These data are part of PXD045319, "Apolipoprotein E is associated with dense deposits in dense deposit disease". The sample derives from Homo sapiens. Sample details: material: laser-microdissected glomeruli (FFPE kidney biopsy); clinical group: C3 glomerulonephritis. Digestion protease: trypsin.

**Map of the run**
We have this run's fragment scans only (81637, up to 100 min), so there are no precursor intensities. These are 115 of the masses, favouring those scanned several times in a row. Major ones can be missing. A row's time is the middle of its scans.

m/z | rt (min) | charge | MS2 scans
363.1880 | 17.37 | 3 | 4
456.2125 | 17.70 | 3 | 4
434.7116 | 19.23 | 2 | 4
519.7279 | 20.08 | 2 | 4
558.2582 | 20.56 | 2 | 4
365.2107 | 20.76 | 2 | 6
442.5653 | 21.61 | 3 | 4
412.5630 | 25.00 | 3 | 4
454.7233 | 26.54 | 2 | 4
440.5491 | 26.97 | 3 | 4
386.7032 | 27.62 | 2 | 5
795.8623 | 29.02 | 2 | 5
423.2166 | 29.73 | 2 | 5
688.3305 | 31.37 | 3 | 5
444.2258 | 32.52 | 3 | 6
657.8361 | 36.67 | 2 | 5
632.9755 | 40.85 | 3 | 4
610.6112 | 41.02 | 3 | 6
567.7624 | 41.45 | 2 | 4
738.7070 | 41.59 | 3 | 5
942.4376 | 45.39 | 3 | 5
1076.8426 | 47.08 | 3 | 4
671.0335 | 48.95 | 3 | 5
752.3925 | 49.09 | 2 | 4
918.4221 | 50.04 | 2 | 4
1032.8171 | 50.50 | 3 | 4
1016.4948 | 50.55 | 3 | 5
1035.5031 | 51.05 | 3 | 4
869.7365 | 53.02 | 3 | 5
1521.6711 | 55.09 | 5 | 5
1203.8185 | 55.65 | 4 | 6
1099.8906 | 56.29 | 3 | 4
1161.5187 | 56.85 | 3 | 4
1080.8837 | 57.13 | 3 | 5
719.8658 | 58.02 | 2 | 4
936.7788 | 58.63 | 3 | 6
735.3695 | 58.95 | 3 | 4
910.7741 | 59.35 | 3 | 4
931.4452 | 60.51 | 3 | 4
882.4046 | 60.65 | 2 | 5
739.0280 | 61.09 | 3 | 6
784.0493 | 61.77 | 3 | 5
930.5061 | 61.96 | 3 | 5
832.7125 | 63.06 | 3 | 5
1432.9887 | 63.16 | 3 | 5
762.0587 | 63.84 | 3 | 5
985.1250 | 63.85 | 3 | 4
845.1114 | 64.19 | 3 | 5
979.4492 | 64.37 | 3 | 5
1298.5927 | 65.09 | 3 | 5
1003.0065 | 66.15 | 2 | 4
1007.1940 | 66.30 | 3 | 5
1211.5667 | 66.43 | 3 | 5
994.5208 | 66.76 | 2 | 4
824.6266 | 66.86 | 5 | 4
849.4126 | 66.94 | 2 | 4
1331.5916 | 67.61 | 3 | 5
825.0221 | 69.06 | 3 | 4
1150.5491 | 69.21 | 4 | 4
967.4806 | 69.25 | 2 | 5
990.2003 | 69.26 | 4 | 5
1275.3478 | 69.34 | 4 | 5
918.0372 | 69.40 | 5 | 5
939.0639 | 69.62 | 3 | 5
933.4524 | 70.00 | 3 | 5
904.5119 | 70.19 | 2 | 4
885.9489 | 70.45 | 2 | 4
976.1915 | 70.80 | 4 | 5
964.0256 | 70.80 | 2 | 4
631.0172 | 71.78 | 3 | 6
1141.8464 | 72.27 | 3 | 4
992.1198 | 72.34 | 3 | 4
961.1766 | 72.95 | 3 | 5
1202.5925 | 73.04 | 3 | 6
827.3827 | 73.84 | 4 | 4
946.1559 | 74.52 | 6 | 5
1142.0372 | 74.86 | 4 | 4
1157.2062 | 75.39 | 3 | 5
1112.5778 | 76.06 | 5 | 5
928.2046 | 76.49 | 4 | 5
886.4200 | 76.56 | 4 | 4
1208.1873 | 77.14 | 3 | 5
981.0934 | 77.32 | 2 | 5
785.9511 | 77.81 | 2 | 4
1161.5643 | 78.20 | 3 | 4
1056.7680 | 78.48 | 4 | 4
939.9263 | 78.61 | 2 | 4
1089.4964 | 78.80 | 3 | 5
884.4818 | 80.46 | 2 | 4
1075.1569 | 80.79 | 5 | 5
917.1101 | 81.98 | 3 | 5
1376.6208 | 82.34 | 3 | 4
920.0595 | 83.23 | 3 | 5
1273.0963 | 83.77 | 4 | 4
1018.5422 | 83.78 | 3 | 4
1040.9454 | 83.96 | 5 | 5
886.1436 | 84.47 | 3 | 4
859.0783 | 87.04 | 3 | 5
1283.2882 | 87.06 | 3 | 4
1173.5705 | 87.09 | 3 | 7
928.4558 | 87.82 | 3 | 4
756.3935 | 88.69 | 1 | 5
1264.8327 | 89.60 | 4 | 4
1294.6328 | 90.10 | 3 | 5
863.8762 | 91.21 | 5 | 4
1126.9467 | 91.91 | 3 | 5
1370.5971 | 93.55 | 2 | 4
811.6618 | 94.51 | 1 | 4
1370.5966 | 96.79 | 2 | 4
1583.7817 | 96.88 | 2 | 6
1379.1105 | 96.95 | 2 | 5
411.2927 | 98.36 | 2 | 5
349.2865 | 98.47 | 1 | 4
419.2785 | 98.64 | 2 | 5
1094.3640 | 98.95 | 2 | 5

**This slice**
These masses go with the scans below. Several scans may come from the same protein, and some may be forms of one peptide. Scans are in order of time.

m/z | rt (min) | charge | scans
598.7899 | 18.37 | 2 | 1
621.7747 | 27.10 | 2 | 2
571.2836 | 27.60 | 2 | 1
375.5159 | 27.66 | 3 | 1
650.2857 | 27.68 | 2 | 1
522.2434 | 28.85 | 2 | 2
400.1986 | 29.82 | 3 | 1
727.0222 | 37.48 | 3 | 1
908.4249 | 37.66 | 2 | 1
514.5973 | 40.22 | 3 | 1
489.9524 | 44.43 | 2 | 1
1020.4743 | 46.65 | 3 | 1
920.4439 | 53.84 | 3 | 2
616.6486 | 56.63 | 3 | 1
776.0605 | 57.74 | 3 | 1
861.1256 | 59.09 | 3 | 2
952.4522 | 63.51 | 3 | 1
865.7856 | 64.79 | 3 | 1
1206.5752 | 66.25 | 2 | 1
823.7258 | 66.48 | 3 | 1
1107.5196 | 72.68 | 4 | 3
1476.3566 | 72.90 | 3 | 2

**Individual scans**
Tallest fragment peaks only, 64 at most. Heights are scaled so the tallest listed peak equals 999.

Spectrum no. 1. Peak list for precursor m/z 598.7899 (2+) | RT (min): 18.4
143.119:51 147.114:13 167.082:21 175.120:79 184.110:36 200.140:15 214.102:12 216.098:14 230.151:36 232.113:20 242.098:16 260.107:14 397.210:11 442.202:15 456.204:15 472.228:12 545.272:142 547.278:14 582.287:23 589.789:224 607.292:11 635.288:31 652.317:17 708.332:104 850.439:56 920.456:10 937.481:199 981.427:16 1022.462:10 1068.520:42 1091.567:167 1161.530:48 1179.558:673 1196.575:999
Fragment assignments:
- y_1, 175.120
- y_5, 545.272
- y_6, 708.332
- y_7, 850.439
- y_8, 937.481
- y_9, 1068.520
- b_2, 260.107
- b_5, 652.317
- b_9, 1022.462
- y_8-NH3, 920.456
- b_2-H2O, 242.098
- b_4-NH3, 472.228
- b_5-NH3, 635.288
- a_2, 232.113
- prec-H2O(2+), 589.789
- prec, 1196.575
Best match: QMSK[Methyl]YPSGER, 90%
Source protein: Complement factor H (CFH, P08603) (or a close relative)

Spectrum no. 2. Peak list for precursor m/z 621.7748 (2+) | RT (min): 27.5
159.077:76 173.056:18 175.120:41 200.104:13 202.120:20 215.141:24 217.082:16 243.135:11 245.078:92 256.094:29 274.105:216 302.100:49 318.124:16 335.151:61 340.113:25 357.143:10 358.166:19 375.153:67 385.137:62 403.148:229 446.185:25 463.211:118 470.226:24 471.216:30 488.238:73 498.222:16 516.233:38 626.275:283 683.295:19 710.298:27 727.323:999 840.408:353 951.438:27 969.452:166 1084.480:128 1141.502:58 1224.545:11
Fragment assignments:
- y_1, 175.120
- y_2, 335.151
- y_3, 463.211
- y_4, 626.275
- y_5, 727.323
- y_6, 840.408
- y_7, 969.452
- y_8, 1084.480
- y_9, 1141.502
- b_2, 159.077
- b_3, 274.105
- b_4, 403.148
- b_5, 516.233
- y_2-NH3, 318.124
- y_3-NH3, 446.185
- y_5-NH3, 710.298
- y_7-H2O, 951.438
- b_3-H2O, 256.094
- b_4-H2O, 385.137
- b_5-H2O, 498.222
- a_4, 375.153
- a_5, 488.238
- internal GD, 173.056
- internal IT, 215.141
- internal DE-CO, 217.082
- internal EI, 243.135
- internal DE, 245.078
- internal GDE, 302.100
Best match: TGDEITYQC[Carbamidomethyl]R, 99%
Source protein: Complement factor H (CFH, P08603)

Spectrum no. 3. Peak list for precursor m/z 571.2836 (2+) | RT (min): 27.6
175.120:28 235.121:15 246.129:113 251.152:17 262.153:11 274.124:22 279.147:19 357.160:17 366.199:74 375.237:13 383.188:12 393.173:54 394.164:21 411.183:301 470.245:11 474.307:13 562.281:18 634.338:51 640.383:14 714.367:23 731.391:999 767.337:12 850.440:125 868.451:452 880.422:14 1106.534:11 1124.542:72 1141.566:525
Fragment assignments:
- y_1, 175.120
- y_2, 262.153
- y_3, 375.237
- y_4, 474.307
- y_5, 634.338
- y_6, 731.391
- y_6(2+), 366.199
- y_7, 868.451
- b_2, 274.124
- b_3, 411.183
- b_6, 767.337
- b_7, 880.422
- y_6-NH3, 714.367
- y_7-H2O, 850.440
- b_3-H2O, 393.173
- a_2, 246.129
- a_3, 383.188
- prec-H2O(2+), 562.281
- prec, 1141.566
- internal HP, 235.121
- internal LH, 251.152
- internal PC[Carbamidomethyl]V, 357.160
- internal PC[Carbamidomethyl]VI, 470.245
Best match: C[Carbamidomethyl]LHPC[Carbamidomethyl]VISR, 99%
Source protein: Complement factor H (CFH, P08603) (or a close relative)

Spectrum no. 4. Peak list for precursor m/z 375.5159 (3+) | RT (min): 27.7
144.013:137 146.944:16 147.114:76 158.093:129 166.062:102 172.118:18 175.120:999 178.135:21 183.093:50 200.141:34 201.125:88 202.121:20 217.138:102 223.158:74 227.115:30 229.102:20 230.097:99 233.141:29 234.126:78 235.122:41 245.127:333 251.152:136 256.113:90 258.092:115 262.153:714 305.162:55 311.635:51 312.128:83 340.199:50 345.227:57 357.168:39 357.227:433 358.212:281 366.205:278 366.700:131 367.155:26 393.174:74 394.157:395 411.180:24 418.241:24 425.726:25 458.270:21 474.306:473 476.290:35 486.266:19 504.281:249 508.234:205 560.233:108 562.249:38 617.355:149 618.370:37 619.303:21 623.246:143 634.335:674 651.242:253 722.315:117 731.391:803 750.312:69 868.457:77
Compared with scan 3, this peptide measures about 17.03 Da lighter. Shared peaks include scan 3's y_1, y_2, y_4, y_5, y_6 and y_7. Moved by the same mass: scan 3's b_3 to 394.157, b_6 to 750.312.
Fragment assignments:
- y_1, 175.120
- y_2, 262.153
- y_4, 474.306
- y_5, 634.335
- y_6, 731.391
- y_7, 868.457
- b_3, 394.157
- b_5, 651.242
- b_6, 750.312
- y_1-NH3, 158.093
- y_2-NH3, 245.127
- y_3-H2O, 357.227
- y_3-NH3, 358.212
- y_7-H2O(2+), 425.726
- a_2, 229.102
- a_5, 623.246
- a_6, 722.315
- internal IS, 201.125
- internal LH-CO, 223.158
- internal PC[Carbamidomethyl]-CO, 230.097
- internal HP, 235.122
- internal LH, 251.152
- internal PC[Carbamidomethyl], 258.092
- internal LHPC[Carbamidomethyl], 508.234
Best match: C[Pyro-carbamidomethyl]LHPC[Carbamidomethyl]VISR, 75%
Source protein: Complement factor H (CFH, P08603) (or a close relative), if the peptide is right

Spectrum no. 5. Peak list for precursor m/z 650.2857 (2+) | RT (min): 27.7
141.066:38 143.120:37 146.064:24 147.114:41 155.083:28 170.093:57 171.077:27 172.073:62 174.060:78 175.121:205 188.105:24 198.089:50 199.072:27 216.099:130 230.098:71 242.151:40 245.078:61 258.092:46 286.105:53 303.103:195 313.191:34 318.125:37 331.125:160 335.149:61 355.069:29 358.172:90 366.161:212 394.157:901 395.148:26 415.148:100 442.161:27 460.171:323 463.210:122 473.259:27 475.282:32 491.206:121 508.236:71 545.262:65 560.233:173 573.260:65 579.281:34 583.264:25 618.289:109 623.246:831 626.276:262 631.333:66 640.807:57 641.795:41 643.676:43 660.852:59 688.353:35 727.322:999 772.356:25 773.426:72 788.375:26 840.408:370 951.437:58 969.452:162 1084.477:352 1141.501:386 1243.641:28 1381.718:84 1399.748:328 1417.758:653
Against scan 2, the neutral mass is about 57.02 Da heavier. The peaks in common include that scan's y_2, y_3, y_4, y_5, y_6, y_7, y_8 and y_9. Moved by the same mass: that scan's b_2 to 216.099, b_3 to 331.125, b_4 to 460.171, b_5 to 573.260.
Fragment assignments:
- y_1, 175.121
- y_2, 335.149
- y_3, 463.210
- y_4, 626.276
- y_5, 727.322
- y_6, 840.408
- y_7, 969.452
- y_8, 1084.477
- y_9, 1141.501
- b_2, 216.099
- b_3, 331.125
- b_4, 460.171
- b_5, 573.260
- y_2-NH3, 318.125
- y_7-H2O, 951.437
- b_2-H2O, 198.089
- b_4-H2O, 442.161
- a_2, 188.105
- a_5, 545.262
- internal DE, 245.078
Best match: [Carbamidomethyl]-TGDEITYQC[Carbamidomethyl]R, 80%
Source protein: Complement factor H (CFH, P08603), if the peptide is right

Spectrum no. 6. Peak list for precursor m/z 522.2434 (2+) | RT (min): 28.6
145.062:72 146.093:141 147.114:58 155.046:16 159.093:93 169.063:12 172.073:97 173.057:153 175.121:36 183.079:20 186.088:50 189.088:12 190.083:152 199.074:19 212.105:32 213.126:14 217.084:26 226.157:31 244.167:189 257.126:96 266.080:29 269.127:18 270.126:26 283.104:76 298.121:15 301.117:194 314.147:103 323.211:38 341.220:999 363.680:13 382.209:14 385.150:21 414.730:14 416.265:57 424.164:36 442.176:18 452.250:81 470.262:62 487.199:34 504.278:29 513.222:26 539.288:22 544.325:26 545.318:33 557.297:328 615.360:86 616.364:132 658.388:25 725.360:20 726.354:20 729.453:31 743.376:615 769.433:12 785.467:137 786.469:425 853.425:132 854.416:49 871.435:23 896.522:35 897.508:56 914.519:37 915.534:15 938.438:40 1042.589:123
Fragment assignments:
- y_1, 147.114
- y_2, 244.167
- y_3, 341.220
- y_4, 470.262
- y_5, 557.297
- y_6, 743.376
- y_7, 871.435
- b_2, 173.057
- b_3, 301.117
- b_4, 487.199
- y_2-H2O, 226.157
- y_3-H2O, 323.211
- y_4-H2O, 452.250
- y_5-H2O, 539.288
- y_6-H2O, 725.360
- y_6-NH3, 726.354
- y_6-NH3(2+), 363.680
- y_7-H2O, 853.425
- y_7-NH3, 854.416
- b_2-H2O, 155.046
- b_3-H2O, 283.104
- a_2, 145.062
- internal GQ, 186.088
- internal SE-CO, 189.088
- internal SE-H2O, 199.074
- internal SE, 217.084
- immonium W, 159.093
Best match: N[Deamidated]GQWSEPPK, 98%
Source protein: Complement factor H (CFH, P08603) (or a close relative)

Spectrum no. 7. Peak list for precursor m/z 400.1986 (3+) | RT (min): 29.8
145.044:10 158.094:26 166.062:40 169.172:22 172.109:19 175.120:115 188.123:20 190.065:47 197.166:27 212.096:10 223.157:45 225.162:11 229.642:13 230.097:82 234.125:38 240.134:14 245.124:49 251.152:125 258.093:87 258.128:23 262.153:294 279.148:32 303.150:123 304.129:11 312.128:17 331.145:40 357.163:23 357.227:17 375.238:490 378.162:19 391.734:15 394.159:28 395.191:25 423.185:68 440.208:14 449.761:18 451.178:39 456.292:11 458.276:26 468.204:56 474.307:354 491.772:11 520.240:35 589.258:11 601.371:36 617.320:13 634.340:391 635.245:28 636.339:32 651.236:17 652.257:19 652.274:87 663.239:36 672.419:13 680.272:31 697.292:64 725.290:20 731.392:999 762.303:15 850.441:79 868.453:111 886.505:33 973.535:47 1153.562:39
Compared with scan 3, the neutral mass is about 57.02 Da heavier. Recurring here: that scan's y_1, y_2, y_3, y_4, y_5, y_6 and y_7. Moved by the same mass: scan 3's b_2 to 331.145, b_3 to 468.204.
Fragment assignments:
- y_1, 175.120
- y_2, 262.153
- y_3, 375.238
- y_3(2+), 188.123
- y_4, 474.307
- y_5, 634.340
- y_6, 731.392
- y_7, 868.453
- b_2, 331.145
- b_3, 468.204
- b_5, 725.290
- y_1-NH3, 158.094
- y_2-NH3, 245.124
- y_3-H2O, 357.227
- y_4-H2O, 456.292
- y_7-H2O, 850.441
- a_1, 190.065
- a_2, 303.150
- a_3, 440.208
- a_5, 697.292
- internal LH-CO, 223.157
- internal PC[Carbamidomethyl]-CO, 230.097
- internal LH, 251.152
- internal PC[Carbamidomethyl], 258.093
- internal PC[Carbamidomethyl]V, 357.163
Best match: [Carbamidomethyl]-C[Carbamidomethyl]LHPC[Carbamidomethyl]VISR, 75%
Source protein: Complement factor H (CFH, P08603) (or a close relative), if the peptide is right

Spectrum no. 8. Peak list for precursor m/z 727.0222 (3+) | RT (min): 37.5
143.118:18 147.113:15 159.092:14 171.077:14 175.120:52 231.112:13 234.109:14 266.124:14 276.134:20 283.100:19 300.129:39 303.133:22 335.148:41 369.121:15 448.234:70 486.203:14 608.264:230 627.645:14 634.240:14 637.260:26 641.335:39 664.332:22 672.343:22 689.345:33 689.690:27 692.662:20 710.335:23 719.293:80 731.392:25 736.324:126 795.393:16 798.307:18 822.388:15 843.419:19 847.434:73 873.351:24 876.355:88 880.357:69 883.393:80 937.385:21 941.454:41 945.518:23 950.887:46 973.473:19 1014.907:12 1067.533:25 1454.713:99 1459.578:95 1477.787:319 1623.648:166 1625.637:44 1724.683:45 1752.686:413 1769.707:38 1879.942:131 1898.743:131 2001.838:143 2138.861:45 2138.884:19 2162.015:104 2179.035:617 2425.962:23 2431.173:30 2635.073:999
Fragment assignments:
- y_1, 175.120
- y_6, 731.392
- y_12, 1477.787
- y_14(2+), 847.434
- y_15, 1879.942
- b_3, 300.129
- immonium W, 159.092
Best match: NGQWSEPPK[Methyl]C[Carbamidomethyl]LHPC[Carbamidomethyl]VISR, 35%
Source protein: Complement factor H (CFH, P08603) (or a close relative), if the peptide is right

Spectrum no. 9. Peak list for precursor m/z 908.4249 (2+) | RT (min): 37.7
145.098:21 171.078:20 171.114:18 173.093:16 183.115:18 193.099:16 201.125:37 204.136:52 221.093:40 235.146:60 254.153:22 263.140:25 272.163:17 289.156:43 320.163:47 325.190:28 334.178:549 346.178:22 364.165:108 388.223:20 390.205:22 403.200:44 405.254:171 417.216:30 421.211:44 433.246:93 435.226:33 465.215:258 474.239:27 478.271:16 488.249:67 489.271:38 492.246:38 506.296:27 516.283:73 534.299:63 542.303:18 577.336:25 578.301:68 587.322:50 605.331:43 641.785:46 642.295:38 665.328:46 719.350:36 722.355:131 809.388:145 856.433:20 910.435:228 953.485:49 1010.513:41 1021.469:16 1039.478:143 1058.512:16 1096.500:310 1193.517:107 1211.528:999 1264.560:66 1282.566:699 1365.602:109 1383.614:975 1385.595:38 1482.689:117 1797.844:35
Fragment assignments:
- y_2, 204.136
- y_3, 364.165
- y_4, 465.215
- y_5, 578.301
- y_6, 665.328
- y_7, 722.355
- y_8, 809.388
- y_9, 910.435
- y_10, 1039.478
- y_11, 1096.500
- y_12, 1211.528
- y_13, 1282.566
- y_13(2+), 641.785
- y_14, 1383.614
- y_15, 1482.689
- b_2, 171.114
- b_3, 334.178
- b_4, 433.246
- b_5, 534.299
- b_6, 605.331
- y_10-H2O, 1021.469
- y_12-H2O, 1193.517
- y_13-H2O, 1264.560
- y_14-H2O, 1365.602
- b_5-H2O, 516.283
- b_6-H2O, 587.322
- a_4, 405.254
- a_6, 577.336
- internal TA-CO, 145.098
- internal TA, 173.093
- internal VT-H2O, 183.115
- internal GY-CO, 193.099
- internal VT, 201.125
- internal GY, 221.093
- internal YV-CO, 235.146
- internal VTA-H2O, 254.153
- internal YV, 263.140
- internal VTA, 272.163
- internal GYV, 320.163
- internal GYVT, 421.211
- internal YVTA, 435.226
Best match: LGYVTADGETSGSITC[Carbamidomethyl]GK, 99%
Source protein: Complement factor H (CFH, P08603)

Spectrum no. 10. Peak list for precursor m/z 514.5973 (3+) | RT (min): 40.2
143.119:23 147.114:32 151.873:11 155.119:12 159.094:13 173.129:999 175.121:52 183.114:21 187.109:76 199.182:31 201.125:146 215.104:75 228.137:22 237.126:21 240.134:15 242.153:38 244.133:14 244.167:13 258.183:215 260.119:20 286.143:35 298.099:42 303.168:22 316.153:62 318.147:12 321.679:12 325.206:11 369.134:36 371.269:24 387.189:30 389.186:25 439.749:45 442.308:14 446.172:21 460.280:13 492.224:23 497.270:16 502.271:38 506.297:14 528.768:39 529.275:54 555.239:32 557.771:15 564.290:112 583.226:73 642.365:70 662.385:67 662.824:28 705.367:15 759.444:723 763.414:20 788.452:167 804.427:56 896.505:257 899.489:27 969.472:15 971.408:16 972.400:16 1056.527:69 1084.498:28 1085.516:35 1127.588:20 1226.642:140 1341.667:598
Fragment assignments: nothing assigned
Best match: none found

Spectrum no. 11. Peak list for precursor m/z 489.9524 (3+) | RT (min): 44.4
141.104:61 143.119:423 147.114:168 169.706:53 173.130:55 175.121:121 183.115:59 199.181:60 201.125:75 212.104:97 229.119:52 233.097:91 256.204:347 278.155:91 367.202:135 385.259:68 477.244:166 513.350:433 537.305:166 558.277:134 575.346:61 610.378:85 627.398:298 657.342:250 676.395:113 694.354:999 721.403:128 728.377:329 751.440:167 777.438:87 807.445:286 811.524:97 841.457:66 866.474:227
Fragment assignments:
- y_1, 147.114
- y_4, 513.350
- y_5, 627.398
- y_7, 811.524
- b_4, 558.277
- b_5, 657.342
- b_6, 728.377
- b_7, 841.457
- y_5-NH3, 610.378
Best match: [Carbamidomethyl]-KGEWVALNPLRK, 35%; else K[Carbamidomethyl]GEWVALNPLRK, 25%; else KGE[Carbamidomethyl]WVALNPLRK, 5%
The doubt is over which residue is modified.
Source protein: Complement factor H (CFH, P08603), if the peptide is right

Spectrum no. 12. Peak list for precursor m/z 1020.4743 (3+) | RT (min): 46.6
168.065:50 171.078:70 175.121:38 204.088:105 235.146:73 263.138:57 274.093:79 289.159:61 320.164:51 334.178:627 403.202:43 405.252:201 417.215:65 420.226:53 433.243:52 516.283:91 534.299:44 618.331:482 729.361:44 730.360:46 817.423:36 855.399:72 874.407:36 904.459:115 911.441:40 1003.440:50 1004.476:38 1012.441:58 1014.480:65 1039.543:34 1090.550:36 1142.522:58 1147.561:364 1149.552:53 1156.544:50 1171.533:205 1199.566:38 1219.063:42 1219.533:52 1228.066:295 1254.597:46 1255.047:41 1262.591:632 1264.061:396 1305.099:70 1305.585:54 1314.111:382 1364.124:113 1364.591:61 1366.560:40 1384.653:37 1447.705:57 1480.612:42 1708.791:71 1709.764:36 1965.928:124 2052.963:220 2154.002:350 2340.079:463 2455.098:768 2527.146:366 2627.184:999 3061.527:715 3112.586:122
Relative to scan 9, the neutral mass is about 1243.57 Da heavier. Recurring here: scan 9's b_3, b_4 and b_5. Moved by the same mass: that scan's y_2 to 1447.705 (y_13 here), y_4 to 1708.791 (y_15 here), y_7 to 1965.928 (y_18 here), y_8 to 2052.963 (y_19 here), y_9 to 2154.002 (y_20 here).
Fragment assignments:
- y_3, 420.226
- y_5, 618.331
- y_7, 817.423
- y_8, 904.459
- y_9, 1090.550
- y_10, 1147.561
- y_11, 1262.591
- y_13, 1447.705
- y_15, 1708.791
- y_16(2+), 911.441
- y_18, 1965.928
- y_19, 2052.963
- y_20, 2154.002
- y_22, 2340.079
- y_23, 2455.098
- y_23(2+), 1228.066
- y_25, 2627.184
- y_25(2+), 1314.111
- b_3, 334.178
- b_4, 433.243
- b_5, 534.299
- y_3-NH3, 403.202
- y_6-NH3, 729.361
- y_23-H2O(2+), 1219.063
- y_23-NH3(2+), 1219.533
- y_24-NH3(2+), 1255.047
- y_25-H2O(2+), 1305.099
- y_25-NH3(2+), 1305.585
- b_5-H2O, 516.283
- a_4, 405.252
- prec-H2O(3+), 1014.480
- internal YV-CO, 235.146
- internal YV, 263.138
- internal GYV, 320.164
Best match: LGYVTADGETSGSITC[Carbamidomethyl]GKDGWSAQPTC[Carbamidomethyl]IK, 99%
Source protein: Complement factor H (CFH, P08603)

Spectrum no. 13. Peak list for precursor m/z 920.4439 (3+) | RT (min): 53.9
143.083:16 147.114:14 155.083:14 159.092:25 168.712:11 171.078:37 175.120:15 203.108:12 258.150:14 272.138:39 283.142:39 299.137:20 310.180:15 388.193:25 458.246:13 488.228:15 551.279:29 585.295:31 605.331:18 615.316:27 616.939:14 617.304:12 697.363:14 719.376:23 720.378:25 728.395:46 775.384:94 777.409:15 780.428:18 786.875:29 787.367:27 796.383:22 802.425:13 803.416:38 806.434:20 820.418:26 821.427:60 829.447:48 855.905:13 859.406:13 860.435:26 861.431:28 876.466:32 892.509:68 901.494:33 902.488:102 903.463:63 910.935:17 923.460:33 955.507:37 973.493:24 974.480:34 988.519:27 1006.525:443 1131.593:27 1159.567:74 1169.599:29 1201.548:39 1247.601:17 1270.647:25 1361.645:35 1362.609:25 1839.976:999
Fragment assignments:
- y_1, 147.114
- y_2, 310.180
- y_7, 780.428
- y_9, 1006.525
- y_10, 1169.599
- y_10(2+), 585.295
- y_11, 1270.647
- b_2, 272.138
- b_5, 615.316
- b_6, 728.395
- b_7, 829.447
- b_9, 973.493
- b_10, 1159.567
- b_12, 1361.645
- y_5-NH3, 605.331
- y_9-H2O, 988.519
- b_9-H2O, 955.507
- b_14-H2O(2+), 786.875
- b_14-NH3(2+), 787.367
- a_10, 1131.593
- immonium W, 159.092
Best match: RN[Deamidated]TEILTGSWSDQTYPEGTQAIYK, 98%
Source protein: Complement factor H (CFH, P08603)

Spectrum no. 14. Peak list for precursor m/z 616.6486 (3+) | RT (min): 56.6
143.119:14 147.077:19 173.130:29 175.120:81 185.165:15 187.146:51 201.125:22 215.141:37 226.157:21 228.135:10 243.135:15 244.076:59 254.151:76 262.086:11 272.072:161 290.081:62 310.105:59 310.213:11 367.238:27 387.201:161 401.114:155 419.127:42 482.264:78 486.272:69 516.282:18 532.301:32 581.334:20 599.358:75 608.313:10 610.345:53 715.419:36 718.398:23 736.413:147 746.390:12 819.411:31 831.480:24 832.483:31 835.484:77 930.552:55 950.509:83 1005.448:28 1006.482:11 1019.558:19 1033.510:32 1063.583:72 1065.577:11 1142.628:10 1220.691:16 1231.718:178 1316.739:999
Fragment assignments:
- y_1, 175.120
- y_3, 387.201
- y_4, 486.272
- y_5, 599.358
- y_6, 736.413
- y_7, 835.484
- y_8, 950.509
- y_9, 1063.583
- y_9(2+), 532.301
- y_10(2+), 610.345
- y_11, 1316.739
- y_12(2+), 715.419
- b_2, 290.081
- b_3, 419.127
- y_6-H2O, 718.398
- b_2-H2O, 272.072
- b_3-H2O, 401.114
- a_2, 262.086
- internal EL-CO, 215.141
- internal PK[Formyl]-CO, 226.157
- internal EL, 243.135
- internal PK[Formyl], 254.151
- internal LVP, 310.213
- internal LPK[Formyl], 367.238
- internal PK[Formyl]ID, 482.264
- internal PK[Formyl]IDV, 581.334
Best match: EC[Carbamidomethyl]ELPK[Formyl]IDVHLVPDR, 90%
Source protein: Complement factor H (CFH, P08603)

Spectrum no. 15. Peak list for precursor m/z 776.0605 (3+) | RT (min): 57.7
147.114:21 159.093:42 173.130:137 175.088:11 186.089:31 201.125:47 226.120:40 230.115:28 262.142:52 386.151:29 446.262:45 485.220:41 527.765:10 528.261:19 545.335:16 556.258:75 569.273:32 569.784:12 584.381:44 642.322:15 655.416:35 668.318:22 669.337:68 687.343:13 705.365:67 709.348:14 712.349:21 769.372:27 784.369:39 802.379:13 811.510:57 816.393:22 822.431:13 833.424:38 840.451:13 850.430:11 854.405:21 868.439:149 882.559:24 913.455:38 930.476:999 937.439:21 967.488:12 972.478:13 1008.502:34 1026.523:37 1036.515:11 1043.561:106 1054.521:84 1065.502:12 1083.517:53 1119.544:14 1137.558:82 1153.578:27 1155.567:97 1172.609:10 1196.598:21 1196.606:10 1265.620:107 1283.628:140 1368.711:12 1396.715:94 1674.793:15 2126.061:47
Fragment assignments:
- y_1, 147.114
- y_2, 262.142
- y_4, 446.262
- y_5, 545.335
- y_6, 705.365
- y_7, 833.424
- y_8, 930.476
- y_9, 1043.561
- y_18, 2126.061
- b_2, 201.125
- b_6, 712.349
- b_7, 769.372
- b_8, 868.439
- b_9, 1054.521
- b_9(2+), 527.765
- b_10, 1155.567
- b_11, 1283.628
- b_11(2+), 642.322
- b_12, 1396.715
- y_7-NH3, 816.393
- y_8-NH3, 913.455
- b_8-H2O, 850.430
- b_9-H2O, 1036.515
- b_10-H2O, 1137.558
- b_11-H2O, 1265.620
- b_17-H2O(2+), 967.488
- a_2, 173.130
- a_8, 840.451
- a_9, 1026.523
- a_12, 1368.711
- internal PQ, 226.120
- internal TQ, 230.115
- internal PQC[Carbamidomethyl], 386.151
- internal PQC[Carbamidomethyl]V, 485.220
- internal PQC[Carbamidomethyl]VA, 556.258
- immonium W, 159.093
Best match: SITC[Carbamidomethyl]IHGVWTQLPQC[Carbamidomethyl]VAIDK, 99%
Source protein: Complement factor H (CFH, P08603)

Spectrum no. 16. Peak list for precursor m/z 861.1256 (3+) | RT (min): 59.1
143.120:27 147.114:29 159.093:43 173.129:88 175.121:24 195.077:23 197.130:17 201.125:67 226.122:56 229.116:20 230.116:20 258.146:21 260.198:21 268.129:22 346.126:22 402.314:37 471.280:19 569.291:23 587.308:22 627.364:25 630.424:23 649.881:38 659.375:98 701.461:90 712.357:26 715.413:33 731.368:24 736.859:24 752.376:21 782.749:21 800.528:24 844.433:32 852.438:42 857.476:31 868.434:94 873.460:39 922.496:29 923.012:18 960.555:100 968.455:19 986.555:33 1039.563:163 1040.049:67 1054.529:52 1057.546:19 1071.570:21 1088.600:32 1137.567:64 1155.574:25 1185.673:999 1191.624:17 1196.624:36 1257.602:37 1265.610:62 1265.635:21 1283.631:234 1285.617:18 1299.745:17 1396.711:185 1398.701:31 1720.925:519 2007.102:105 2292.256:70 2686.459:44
Relative to scan 15, this peptide measures about 255.20 Da heavier. The peaks in common include that scan's b_2, b_6, b_8, b_9, b_10, b_11, b_12 and y_1. Shifted by that mass: that scan's y_4 to 701.461 (y_6 here), y_5 to 800.528 (y_7 here), y_6 to 960.555 (y_8 here), y_8 to 1185.673 (y_10 here).
Fragment assignments:
- y_1, 147.114
- y_2, 260.198
- y_3, 402.314
- y_5, 630.424
- y_6, 701.461
- y_7, 800.528
- y_8, 960.555
- y_10, 1185.673
- y_11(2+), 649.881
- y_14(2+), 857.476
- y_17, 2007.102
- b_2, 201.125
- b_6, 712.357
- b_8, 868.434
- b_9, 1054.529
- b_10, 1155.574
- b_11, 1283.631
- b_12, 1396.711
- b_10-H2O, 1137.567
- b_10-H2O(2+), 569.291
- b_11-H2O, 1265.610
- a_2, 173.129
- internal PQ, 226.122
- internal TQ, 230.116
- internal DK[Methyl], 258.146
- immonium W, 159.093
Best match: SITC[Carbamidomethyl]IHGVWTQLPQC[Carbamidomethyl]VAIDK[Methyl]LK, 90%
Source protein: Complement factor H (CFH, P08603)

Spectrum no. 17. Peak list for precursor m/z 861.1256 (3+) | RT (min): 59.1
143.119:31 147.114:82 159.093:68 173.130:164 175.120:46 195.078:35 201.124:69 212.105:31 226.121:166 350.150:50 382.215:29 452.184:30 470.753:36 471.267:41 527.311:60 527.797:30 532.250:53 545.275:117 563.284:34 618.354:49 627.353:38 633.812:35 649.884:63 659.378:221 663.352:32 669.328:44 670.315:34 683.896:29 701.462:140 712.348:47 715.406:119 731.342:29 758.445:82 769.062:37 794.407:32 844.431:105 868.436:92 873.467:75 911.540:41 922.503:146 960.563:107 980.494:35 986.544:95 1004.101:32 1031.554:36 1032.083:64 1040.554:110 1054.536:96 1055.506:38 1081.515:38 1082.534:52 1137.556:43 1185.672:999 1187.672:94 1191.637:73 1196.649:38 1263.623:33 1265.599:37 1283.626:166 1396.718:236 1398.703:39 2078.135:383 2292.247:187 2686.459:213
Fragment assignments: nothing assigned
Best match: unidentified

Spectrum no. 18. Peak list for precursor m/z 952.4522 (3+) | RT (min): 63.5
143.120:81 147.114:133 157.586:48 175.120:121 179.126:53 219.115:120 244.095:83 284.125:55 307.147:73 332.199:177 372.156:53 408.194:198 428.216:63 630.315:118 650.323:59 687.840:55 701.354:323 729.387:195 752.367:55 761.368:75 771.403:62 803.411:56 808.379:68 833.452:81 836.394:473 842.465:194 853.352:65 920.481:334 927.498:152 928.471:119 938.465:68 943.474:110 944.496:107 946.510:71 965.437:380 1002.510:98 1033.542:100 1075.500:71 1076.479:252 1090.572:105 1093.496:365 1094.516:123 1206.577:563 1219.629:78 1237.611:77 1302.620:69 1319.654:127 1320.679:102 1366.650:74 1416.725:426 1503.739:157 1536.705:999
Fragment assignments: nothing assigned
Best match: none found

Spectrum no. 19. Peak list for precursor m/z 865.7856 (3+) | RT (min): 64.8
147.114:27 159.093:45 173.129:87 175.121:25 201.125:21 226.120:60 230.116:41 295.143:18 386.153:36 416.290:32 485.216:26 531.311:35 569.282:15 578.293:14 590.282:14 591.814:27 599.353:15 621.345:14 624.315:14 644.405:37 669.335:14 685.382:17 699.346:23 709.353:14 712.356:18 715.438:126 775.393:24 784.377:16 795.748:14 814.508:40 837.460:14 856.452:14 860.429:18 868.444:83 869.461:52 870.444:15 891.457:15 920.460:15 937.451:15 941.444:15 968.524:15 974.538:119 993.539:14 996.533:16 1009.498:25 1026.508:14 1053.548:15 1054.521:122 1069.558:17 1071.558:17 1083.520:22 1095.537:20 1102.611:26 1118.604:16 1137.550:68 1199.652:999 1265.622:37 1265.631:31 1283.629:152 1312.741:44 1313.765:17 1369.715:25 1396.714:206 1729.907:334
Relative to scan 16, this peptide measures about 13.98 Da heavier. Recurring here: scan 16's b_2, b_6, b_8, b_9, b_11, b_12 and y_1. Shifted by that mass: that scan's y_3 to 416.290, y_5 to 644.405, y_6 to 715.438, y_7 to 814.508, y_8 to 974.538.
Fragment assignments:
- y_1, 147.114
- y_3, 416.290
- y_4, 531.311
- y_5, 644.405
- y_6, 715.438
- y_7, 814.508
- y_8, 974.538
- y_9, 1102.611
- y_10, 1199.652
- y_11, 1312.741
- b_2, 201.125
- b_6, 712.356
- b_8, 868.444
- b_9, 1054.521
- b_10(2+), 578.293
- b_11, 1283.629
- b_12, 1396.714
- y_10-NH3(2+), 591.814
- b_10-H2O, 1137.550
- b_10-H2O(2+), 569.282
- b_11-H2O, 1265.622
- a_2, 173.129
- internal PQ, 226.120
- internal TQ, 230.116
- internal PQC[Carbamidomethyl], 386.153
- immonium W, 159.093
Best match: SITC[Carbamidomethyl]IHGVWTQLPQC[Carbamidomethyl]VAIDK[Formyl]LK, 90%
Source protein: Complement factor H (CFH, P08603)

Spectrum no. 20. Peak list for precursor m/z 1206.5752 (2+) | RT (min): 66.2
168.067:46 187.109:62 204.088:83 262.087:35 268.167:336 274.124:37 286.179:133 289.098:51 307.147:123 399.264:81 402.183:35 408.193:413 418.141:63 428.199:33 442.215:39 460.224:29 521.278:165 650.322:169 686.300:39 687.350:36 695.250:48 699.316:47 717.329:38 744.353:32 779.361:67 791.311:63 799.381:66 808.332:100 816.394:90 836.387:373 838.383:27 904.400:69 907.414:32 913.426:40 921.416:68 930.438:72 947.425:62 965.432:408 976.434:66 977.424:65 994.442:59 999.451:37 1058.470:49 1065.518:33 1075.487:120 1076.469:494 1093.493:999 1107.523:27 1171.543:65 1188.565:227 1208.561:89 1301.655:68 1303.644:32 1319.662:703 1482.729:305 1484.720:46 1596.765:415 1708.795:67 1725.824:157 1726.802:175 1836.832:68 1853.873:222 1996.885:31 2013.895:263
Fragment assignments:
- y_2, 307.147
- y_3, 408.193
- y_4, 521.278
- y_5, 650.322
- y_6, 779.361
- y_7, 836.387
- y_8, 965.432
- y_12, 1482.729
- y_13, 1596.765
- y_14, 1725.824
- y_15, 1853.873
- y_16, 2013.895
- b_2, 187.109
- b_3, 286.179
- b_4, 399.264
- b_6, 687.350
- b_7, 816.394
- b_8, 930.438
- b_9, 1093.493
- b_11, 1319.662
- y_8-H2O, 947.425
- y_14-NH3, 1708.795
- y_15-NH3, 1836.832
- y_16-NH3, 1996.885
- b_3-H2O, 268.167
- b_7-NH3, 799.381
- b_8-NH3, 913.426
- b_9-H2O, 1075.487
- b_9-NH3, 1076.469
- b_10-H2O, 1188.565
- b_11-H2O, 1301.655
- internal TC[Carbamidomethyl], 262.087
- internal LC[Carbamidomethyl], 274.124
- internal C[Carbamidomethyl]Q, 289.098
- internal LC[Carbamidomethyl]Q, 402.183
- internal C[Carbamidomethyl]QE, 418.141
- internal SVLC[Carbamidomethyl], 460.224
Best match: VSVLC[Carbamidomethyl]QENYLIQEGEEITC[Carbamidomethyl]K, 99%
Source protein: Complement factor H (CFH, P08603)

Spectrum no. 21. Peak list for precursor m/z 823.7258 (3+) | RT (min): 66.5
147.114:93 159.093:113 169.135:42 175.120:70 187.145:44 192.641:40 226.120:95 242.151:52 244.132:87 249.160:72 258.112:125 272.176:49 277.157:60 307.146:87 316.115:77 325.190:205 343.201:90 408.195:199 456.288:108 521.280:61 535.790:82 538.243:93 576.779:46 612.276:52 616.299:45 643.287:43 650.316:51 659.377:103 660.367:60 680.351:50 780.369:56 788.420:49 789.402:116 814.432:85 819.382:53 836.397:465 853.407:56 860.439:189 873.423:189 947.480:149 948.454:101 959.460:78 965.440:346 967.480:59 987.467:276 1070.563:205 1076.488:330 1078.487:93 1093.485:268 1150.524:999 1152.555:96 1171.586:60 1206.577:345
Relative to scan 20, this peptide measures about 57.02 Da heavier. Shared peaks include that scan's y_2, y_3, y_4, y_5, y_7 and y_8. Moved by the same mass: scan 20's b_2 to 244.132, b_3 to 343.201, b_4 to 456.288, b_7 to 873.423, b_8 to 987.467.
Fragment assignments:
- y_1, 147.114
- y_2, 307.146
- y_3, 408.195
- y_4, 521.280
- y_5, 650.316
- y_7, 836.397
- y_8, 965.440
- y_9, 1093.485
- y_10, 1206.577
- b_2, 244.132
- b_3, 343.201
- b_4, 456.288
- b_7, 873.423
- b_8, 987.467
- b_9, 1150.524
- y_9-H2O(2+), 538.243
- b_2-H2O, 226.120
- b_3-H2O, 325.190
- internal IQ, 242.151
- internal YL-CO, 249.160
- internal QE, 258.112
- internal YL, 277.157
- internal EGE, 316.115
Best match: [Carbamidomethyl]-VSVLC[Carbamidomethyl]QENYLIQEGEEITC[Carbamidomethyl]K, 70%
Source protein: Complement factor H (CFH, P08603), if the peptide is right

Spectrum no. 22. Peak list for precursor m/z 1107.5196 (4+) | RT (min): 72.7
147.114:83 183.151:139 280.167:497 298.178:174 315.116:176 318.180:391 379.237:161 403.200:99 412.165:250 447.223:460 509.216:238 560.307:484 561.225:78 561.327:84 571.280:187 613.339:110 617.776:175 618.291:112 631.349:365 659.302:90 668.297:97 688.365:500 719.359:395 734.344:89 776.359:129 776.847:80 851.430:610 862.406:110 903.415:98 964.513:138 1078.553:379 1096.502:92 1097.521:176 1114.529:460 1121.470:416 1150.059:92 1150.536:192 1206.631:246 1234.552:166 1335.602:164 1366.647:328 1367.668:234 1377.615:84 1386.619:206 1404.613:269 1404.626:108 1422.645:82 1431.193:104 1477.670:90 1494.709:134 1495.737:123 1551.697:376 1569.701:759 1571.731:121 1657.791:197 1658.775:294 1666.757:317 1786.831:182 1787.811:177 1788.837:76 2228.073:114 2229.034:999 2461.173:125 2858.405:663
Fragment assignments:
- y_1, 147.114
- y_3, 318.180
- y_4, 447.223
- y_5, 560.307
- y_6, 688.365
- y_7, 851.430
- y_8, 964.513
- y_9, 1078.553
- y_10, 1206.631
- y_11, 1366.647
- y_12, 1494.709
- y_13, 1657.791
- y_14, 1786.831
- y_19, 2228.073
- y_19(2+), 1114.529
- y_20(2+), 1150.059
- y_25, 2858.405
- b_3, 315.116
- b_4, 412.165
- b_5, 509.216
- b_7, 719.359
- b_11, 1121.470
- b_12, 1234.552
- b_13, 1335.602
- b_14, 1422.645
- b_15, 1569.701
- b_16, 1666.757
- y_12-NH3, 1477.670
- y_32-NH3(2+), 1788.837
- b_14-H2O, 1404.613
- b_15-H2O, 1551.697
- internal PLS-H2O, 280.167
- internal PLS, 298.178
- internal YAPA, 403.200
- internal PASSVE, 571.280
- internal PLSVYA, 631.349
Best match: C[Carbamidomethyl]GPPPPIDN[Deamidated]GDITSFPLSVYAPASSVEYQC[Carbamidomethyl]QNLYQLEGNK, 95%
Source protein: Complement factor H (CFH, P08603) (or a close relative)

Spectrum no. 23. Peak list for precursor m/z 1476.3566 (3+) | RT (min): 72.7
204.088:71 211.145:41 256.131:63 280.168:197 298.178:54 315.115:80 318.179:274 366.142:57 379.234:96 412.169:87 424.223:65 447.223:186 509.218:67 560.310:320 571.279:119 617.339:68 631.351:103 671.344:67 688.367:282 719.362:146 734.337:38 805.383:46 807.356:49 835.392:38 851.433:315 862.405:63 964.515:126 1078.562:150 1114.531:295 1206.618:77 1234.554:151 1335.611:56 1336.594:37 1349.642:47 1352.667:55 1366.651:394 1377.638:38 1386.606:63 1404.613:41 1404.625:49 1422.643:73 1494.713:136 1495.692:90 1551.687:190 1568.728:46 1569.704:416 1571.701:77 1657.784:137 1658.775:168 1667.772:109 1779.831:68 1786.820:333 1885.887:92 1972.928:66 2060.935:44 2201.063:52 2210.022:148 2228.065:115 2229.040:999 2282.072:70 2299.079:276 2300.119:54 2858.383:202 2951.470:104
The same neutral mass as scan 22, at another charge and at about the same time. Recurring here: that scan's y_10, y_11, y_12, y_13, y_14, y_19, y_19(2+) and y_25.
Fragment assignments:
- y_3, 318.179
- y_4, 447.223
- y_5, 560.310
- y_6, 688.367
- y_7, 851.433
- y_8, 964.515
- y_9, 1078.562
- y_10, 1206.618
- y_11, 1366.651
- y_12, 1494.713
- y_13, 1657.784
- y_14, 1786.820
- y_15, 1885.887
- y_16, 1972.928
- y_19, 2228.065
- y_19(2+), 1114.531
- y_20, 2299.079
- y_25, 2858.383
- b_3, 315.115
- b_4, 412.169
- b_5, 509.218
- b_7, 719.362
- b_12, 1234.554
- b_13, 1335.611
- b_14, 1422.643
- b_15, 1569.704
- b_17, 1779.831
- y_6-NH3, 671.344
- y_11-NH3, 1349.642
- y_19-H2O, 2210.022
- y_20-NH3, 2282.072
- b_14-H2O, 1404.613
- b_15-H2O, 1551.687
- internal PI, 211.145
- internal PAS, 256.131
- internal PLS-H2O, 280.168
- internal PLS, 298.178
- internal PASSVE, 571.279
- internal PLSVYA, 631.351
- y_13+i, 1658.775
Best match: C[Carbamidomethyl]GPPPPIDN[Deamidated]GDITSFPLSVYAPASSVEYQC[Carbamidomethyl]QNLYQLEGNK, 90%
Source protein: Complement factor H (CFH, P08603) (or a close relative)

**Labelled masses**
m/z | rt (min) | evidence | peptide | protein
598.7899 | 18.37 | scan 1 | QMSK[Methyl]YPSGER | CFH (or a close relative)
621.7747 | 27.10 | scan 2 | TGDEITYQC[Carbamidomethyl]R | CFH
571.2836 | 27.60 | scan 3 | C[Carbamidomethyl]LHPC[Carbamidomethyl]VISR | CFH (or a close relative)
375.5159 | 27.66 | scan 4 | C[Pyro-carbamidomethyl]LHPC[Carbamidomethyl]VISR (uncertain) | CFH (or a close relative), if the peptide is right
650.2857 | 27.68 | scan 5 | [Carbamidomethyl]-TGDEITYQC[Carbamidomethyl]R (uncertain) | CFH, if the peptide is right
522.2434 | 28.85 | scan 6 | N[Deamidated]GQWSEPPK | CFH (or a close relative)
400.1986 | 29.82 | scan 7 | [Carbamidomethyl]-C[Carbamidomethyl]LHPC[Carbamidomethyl]VISR (uncertain) | CFH (or a close relative), if the peptide is right
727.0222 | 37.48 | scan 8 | NGQWSEPPK[Methyl]C[Carbamidomethyl]LHPC[Carbamidomethyl]VISR (only a guess) | CFH (or a close relative), if the peptide is right
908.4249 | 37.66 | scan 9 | LGYVTADGETSGSITC[Carbamidomethyl]GK | CFH
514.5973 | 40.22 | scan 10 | unknown | -
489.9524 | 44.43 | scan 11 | [Carbamidomethyl]-KGEWVALNPLRK (only a guess) | CFH, if the peptide is right
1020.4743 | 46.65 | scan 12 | LGYVTADGETSGSITC[Carbamidomethyl]GKDGWSAQPTC[Carbamidomethyl]IK | CFH
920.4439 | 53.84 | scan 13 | RN[Deamidated]TEILTGSWSDQTYPEGTQAIYK | CFH
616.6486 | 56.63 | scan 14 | EC[Carbamidomethyl]ELPK[Formyl]IDVHLVPDR | CFH
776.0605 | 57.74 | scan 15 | SITC[Carbamidomethyl]IHGVWTQLPQC[Carbamidomethyl]VAIDK | CFH
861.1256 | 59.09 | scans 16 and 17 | SITC[Carbamidomethyl]IHGVWTQLPQC[Carbamidomethyl]VAIDK[Methyl]LK | CFH
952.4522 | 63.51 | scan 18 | unknown | -
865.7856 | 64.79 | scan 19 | SITC[Carbamidomethyl]IHGVWTQLPQC[Carbamidomethyl]VAIDK[Formyl]LK | CFH
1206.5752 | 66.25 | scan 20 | VSVLC[Carbamidomethyl]QENYLIQEGEEITC[Carbamidomethyl]K | CFH
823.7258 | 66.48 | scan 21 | [Carbamidomethyl]-VSVLC[Carbamidomethyl]QENYLIQEGEEITC[Carbamidomethyl]K (uncertain) | CFH, if the peptide is right
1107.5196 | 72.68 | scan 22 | C[Carbamidomethyl]GPPPPIDN[Deamidated]GDITSFPLSVYAPASSVEYQC[Carbamidomethyl]QNLYQLEGNK | CFH (or a close relative)
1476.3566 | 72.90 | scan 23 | C[Carbamidomethyl]GPPPPIDN[Deamidated]GDITSFPLSVYAPASSVEYQC[Carbamidomethyl]QNLYQLEGNK | CFH (or a close relative)

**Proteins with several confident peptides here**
- Scans 1, 2, 3, 6, 9, 12, 13, 14, 15, 16, 19, 20, 22 and 23: 12 peptides of Complement factor H (CFH, P08603). These scans cover residues 28-51, 286-295, 479-507, 568-582, 730-751, 835-854, 1063-1072, 1109-1148 and 1154-1171 of its 1231 residues. 4 of the peptides could also come from a close relative. Scans 4, 5, 7, 8, 11 and 21 may belong here too.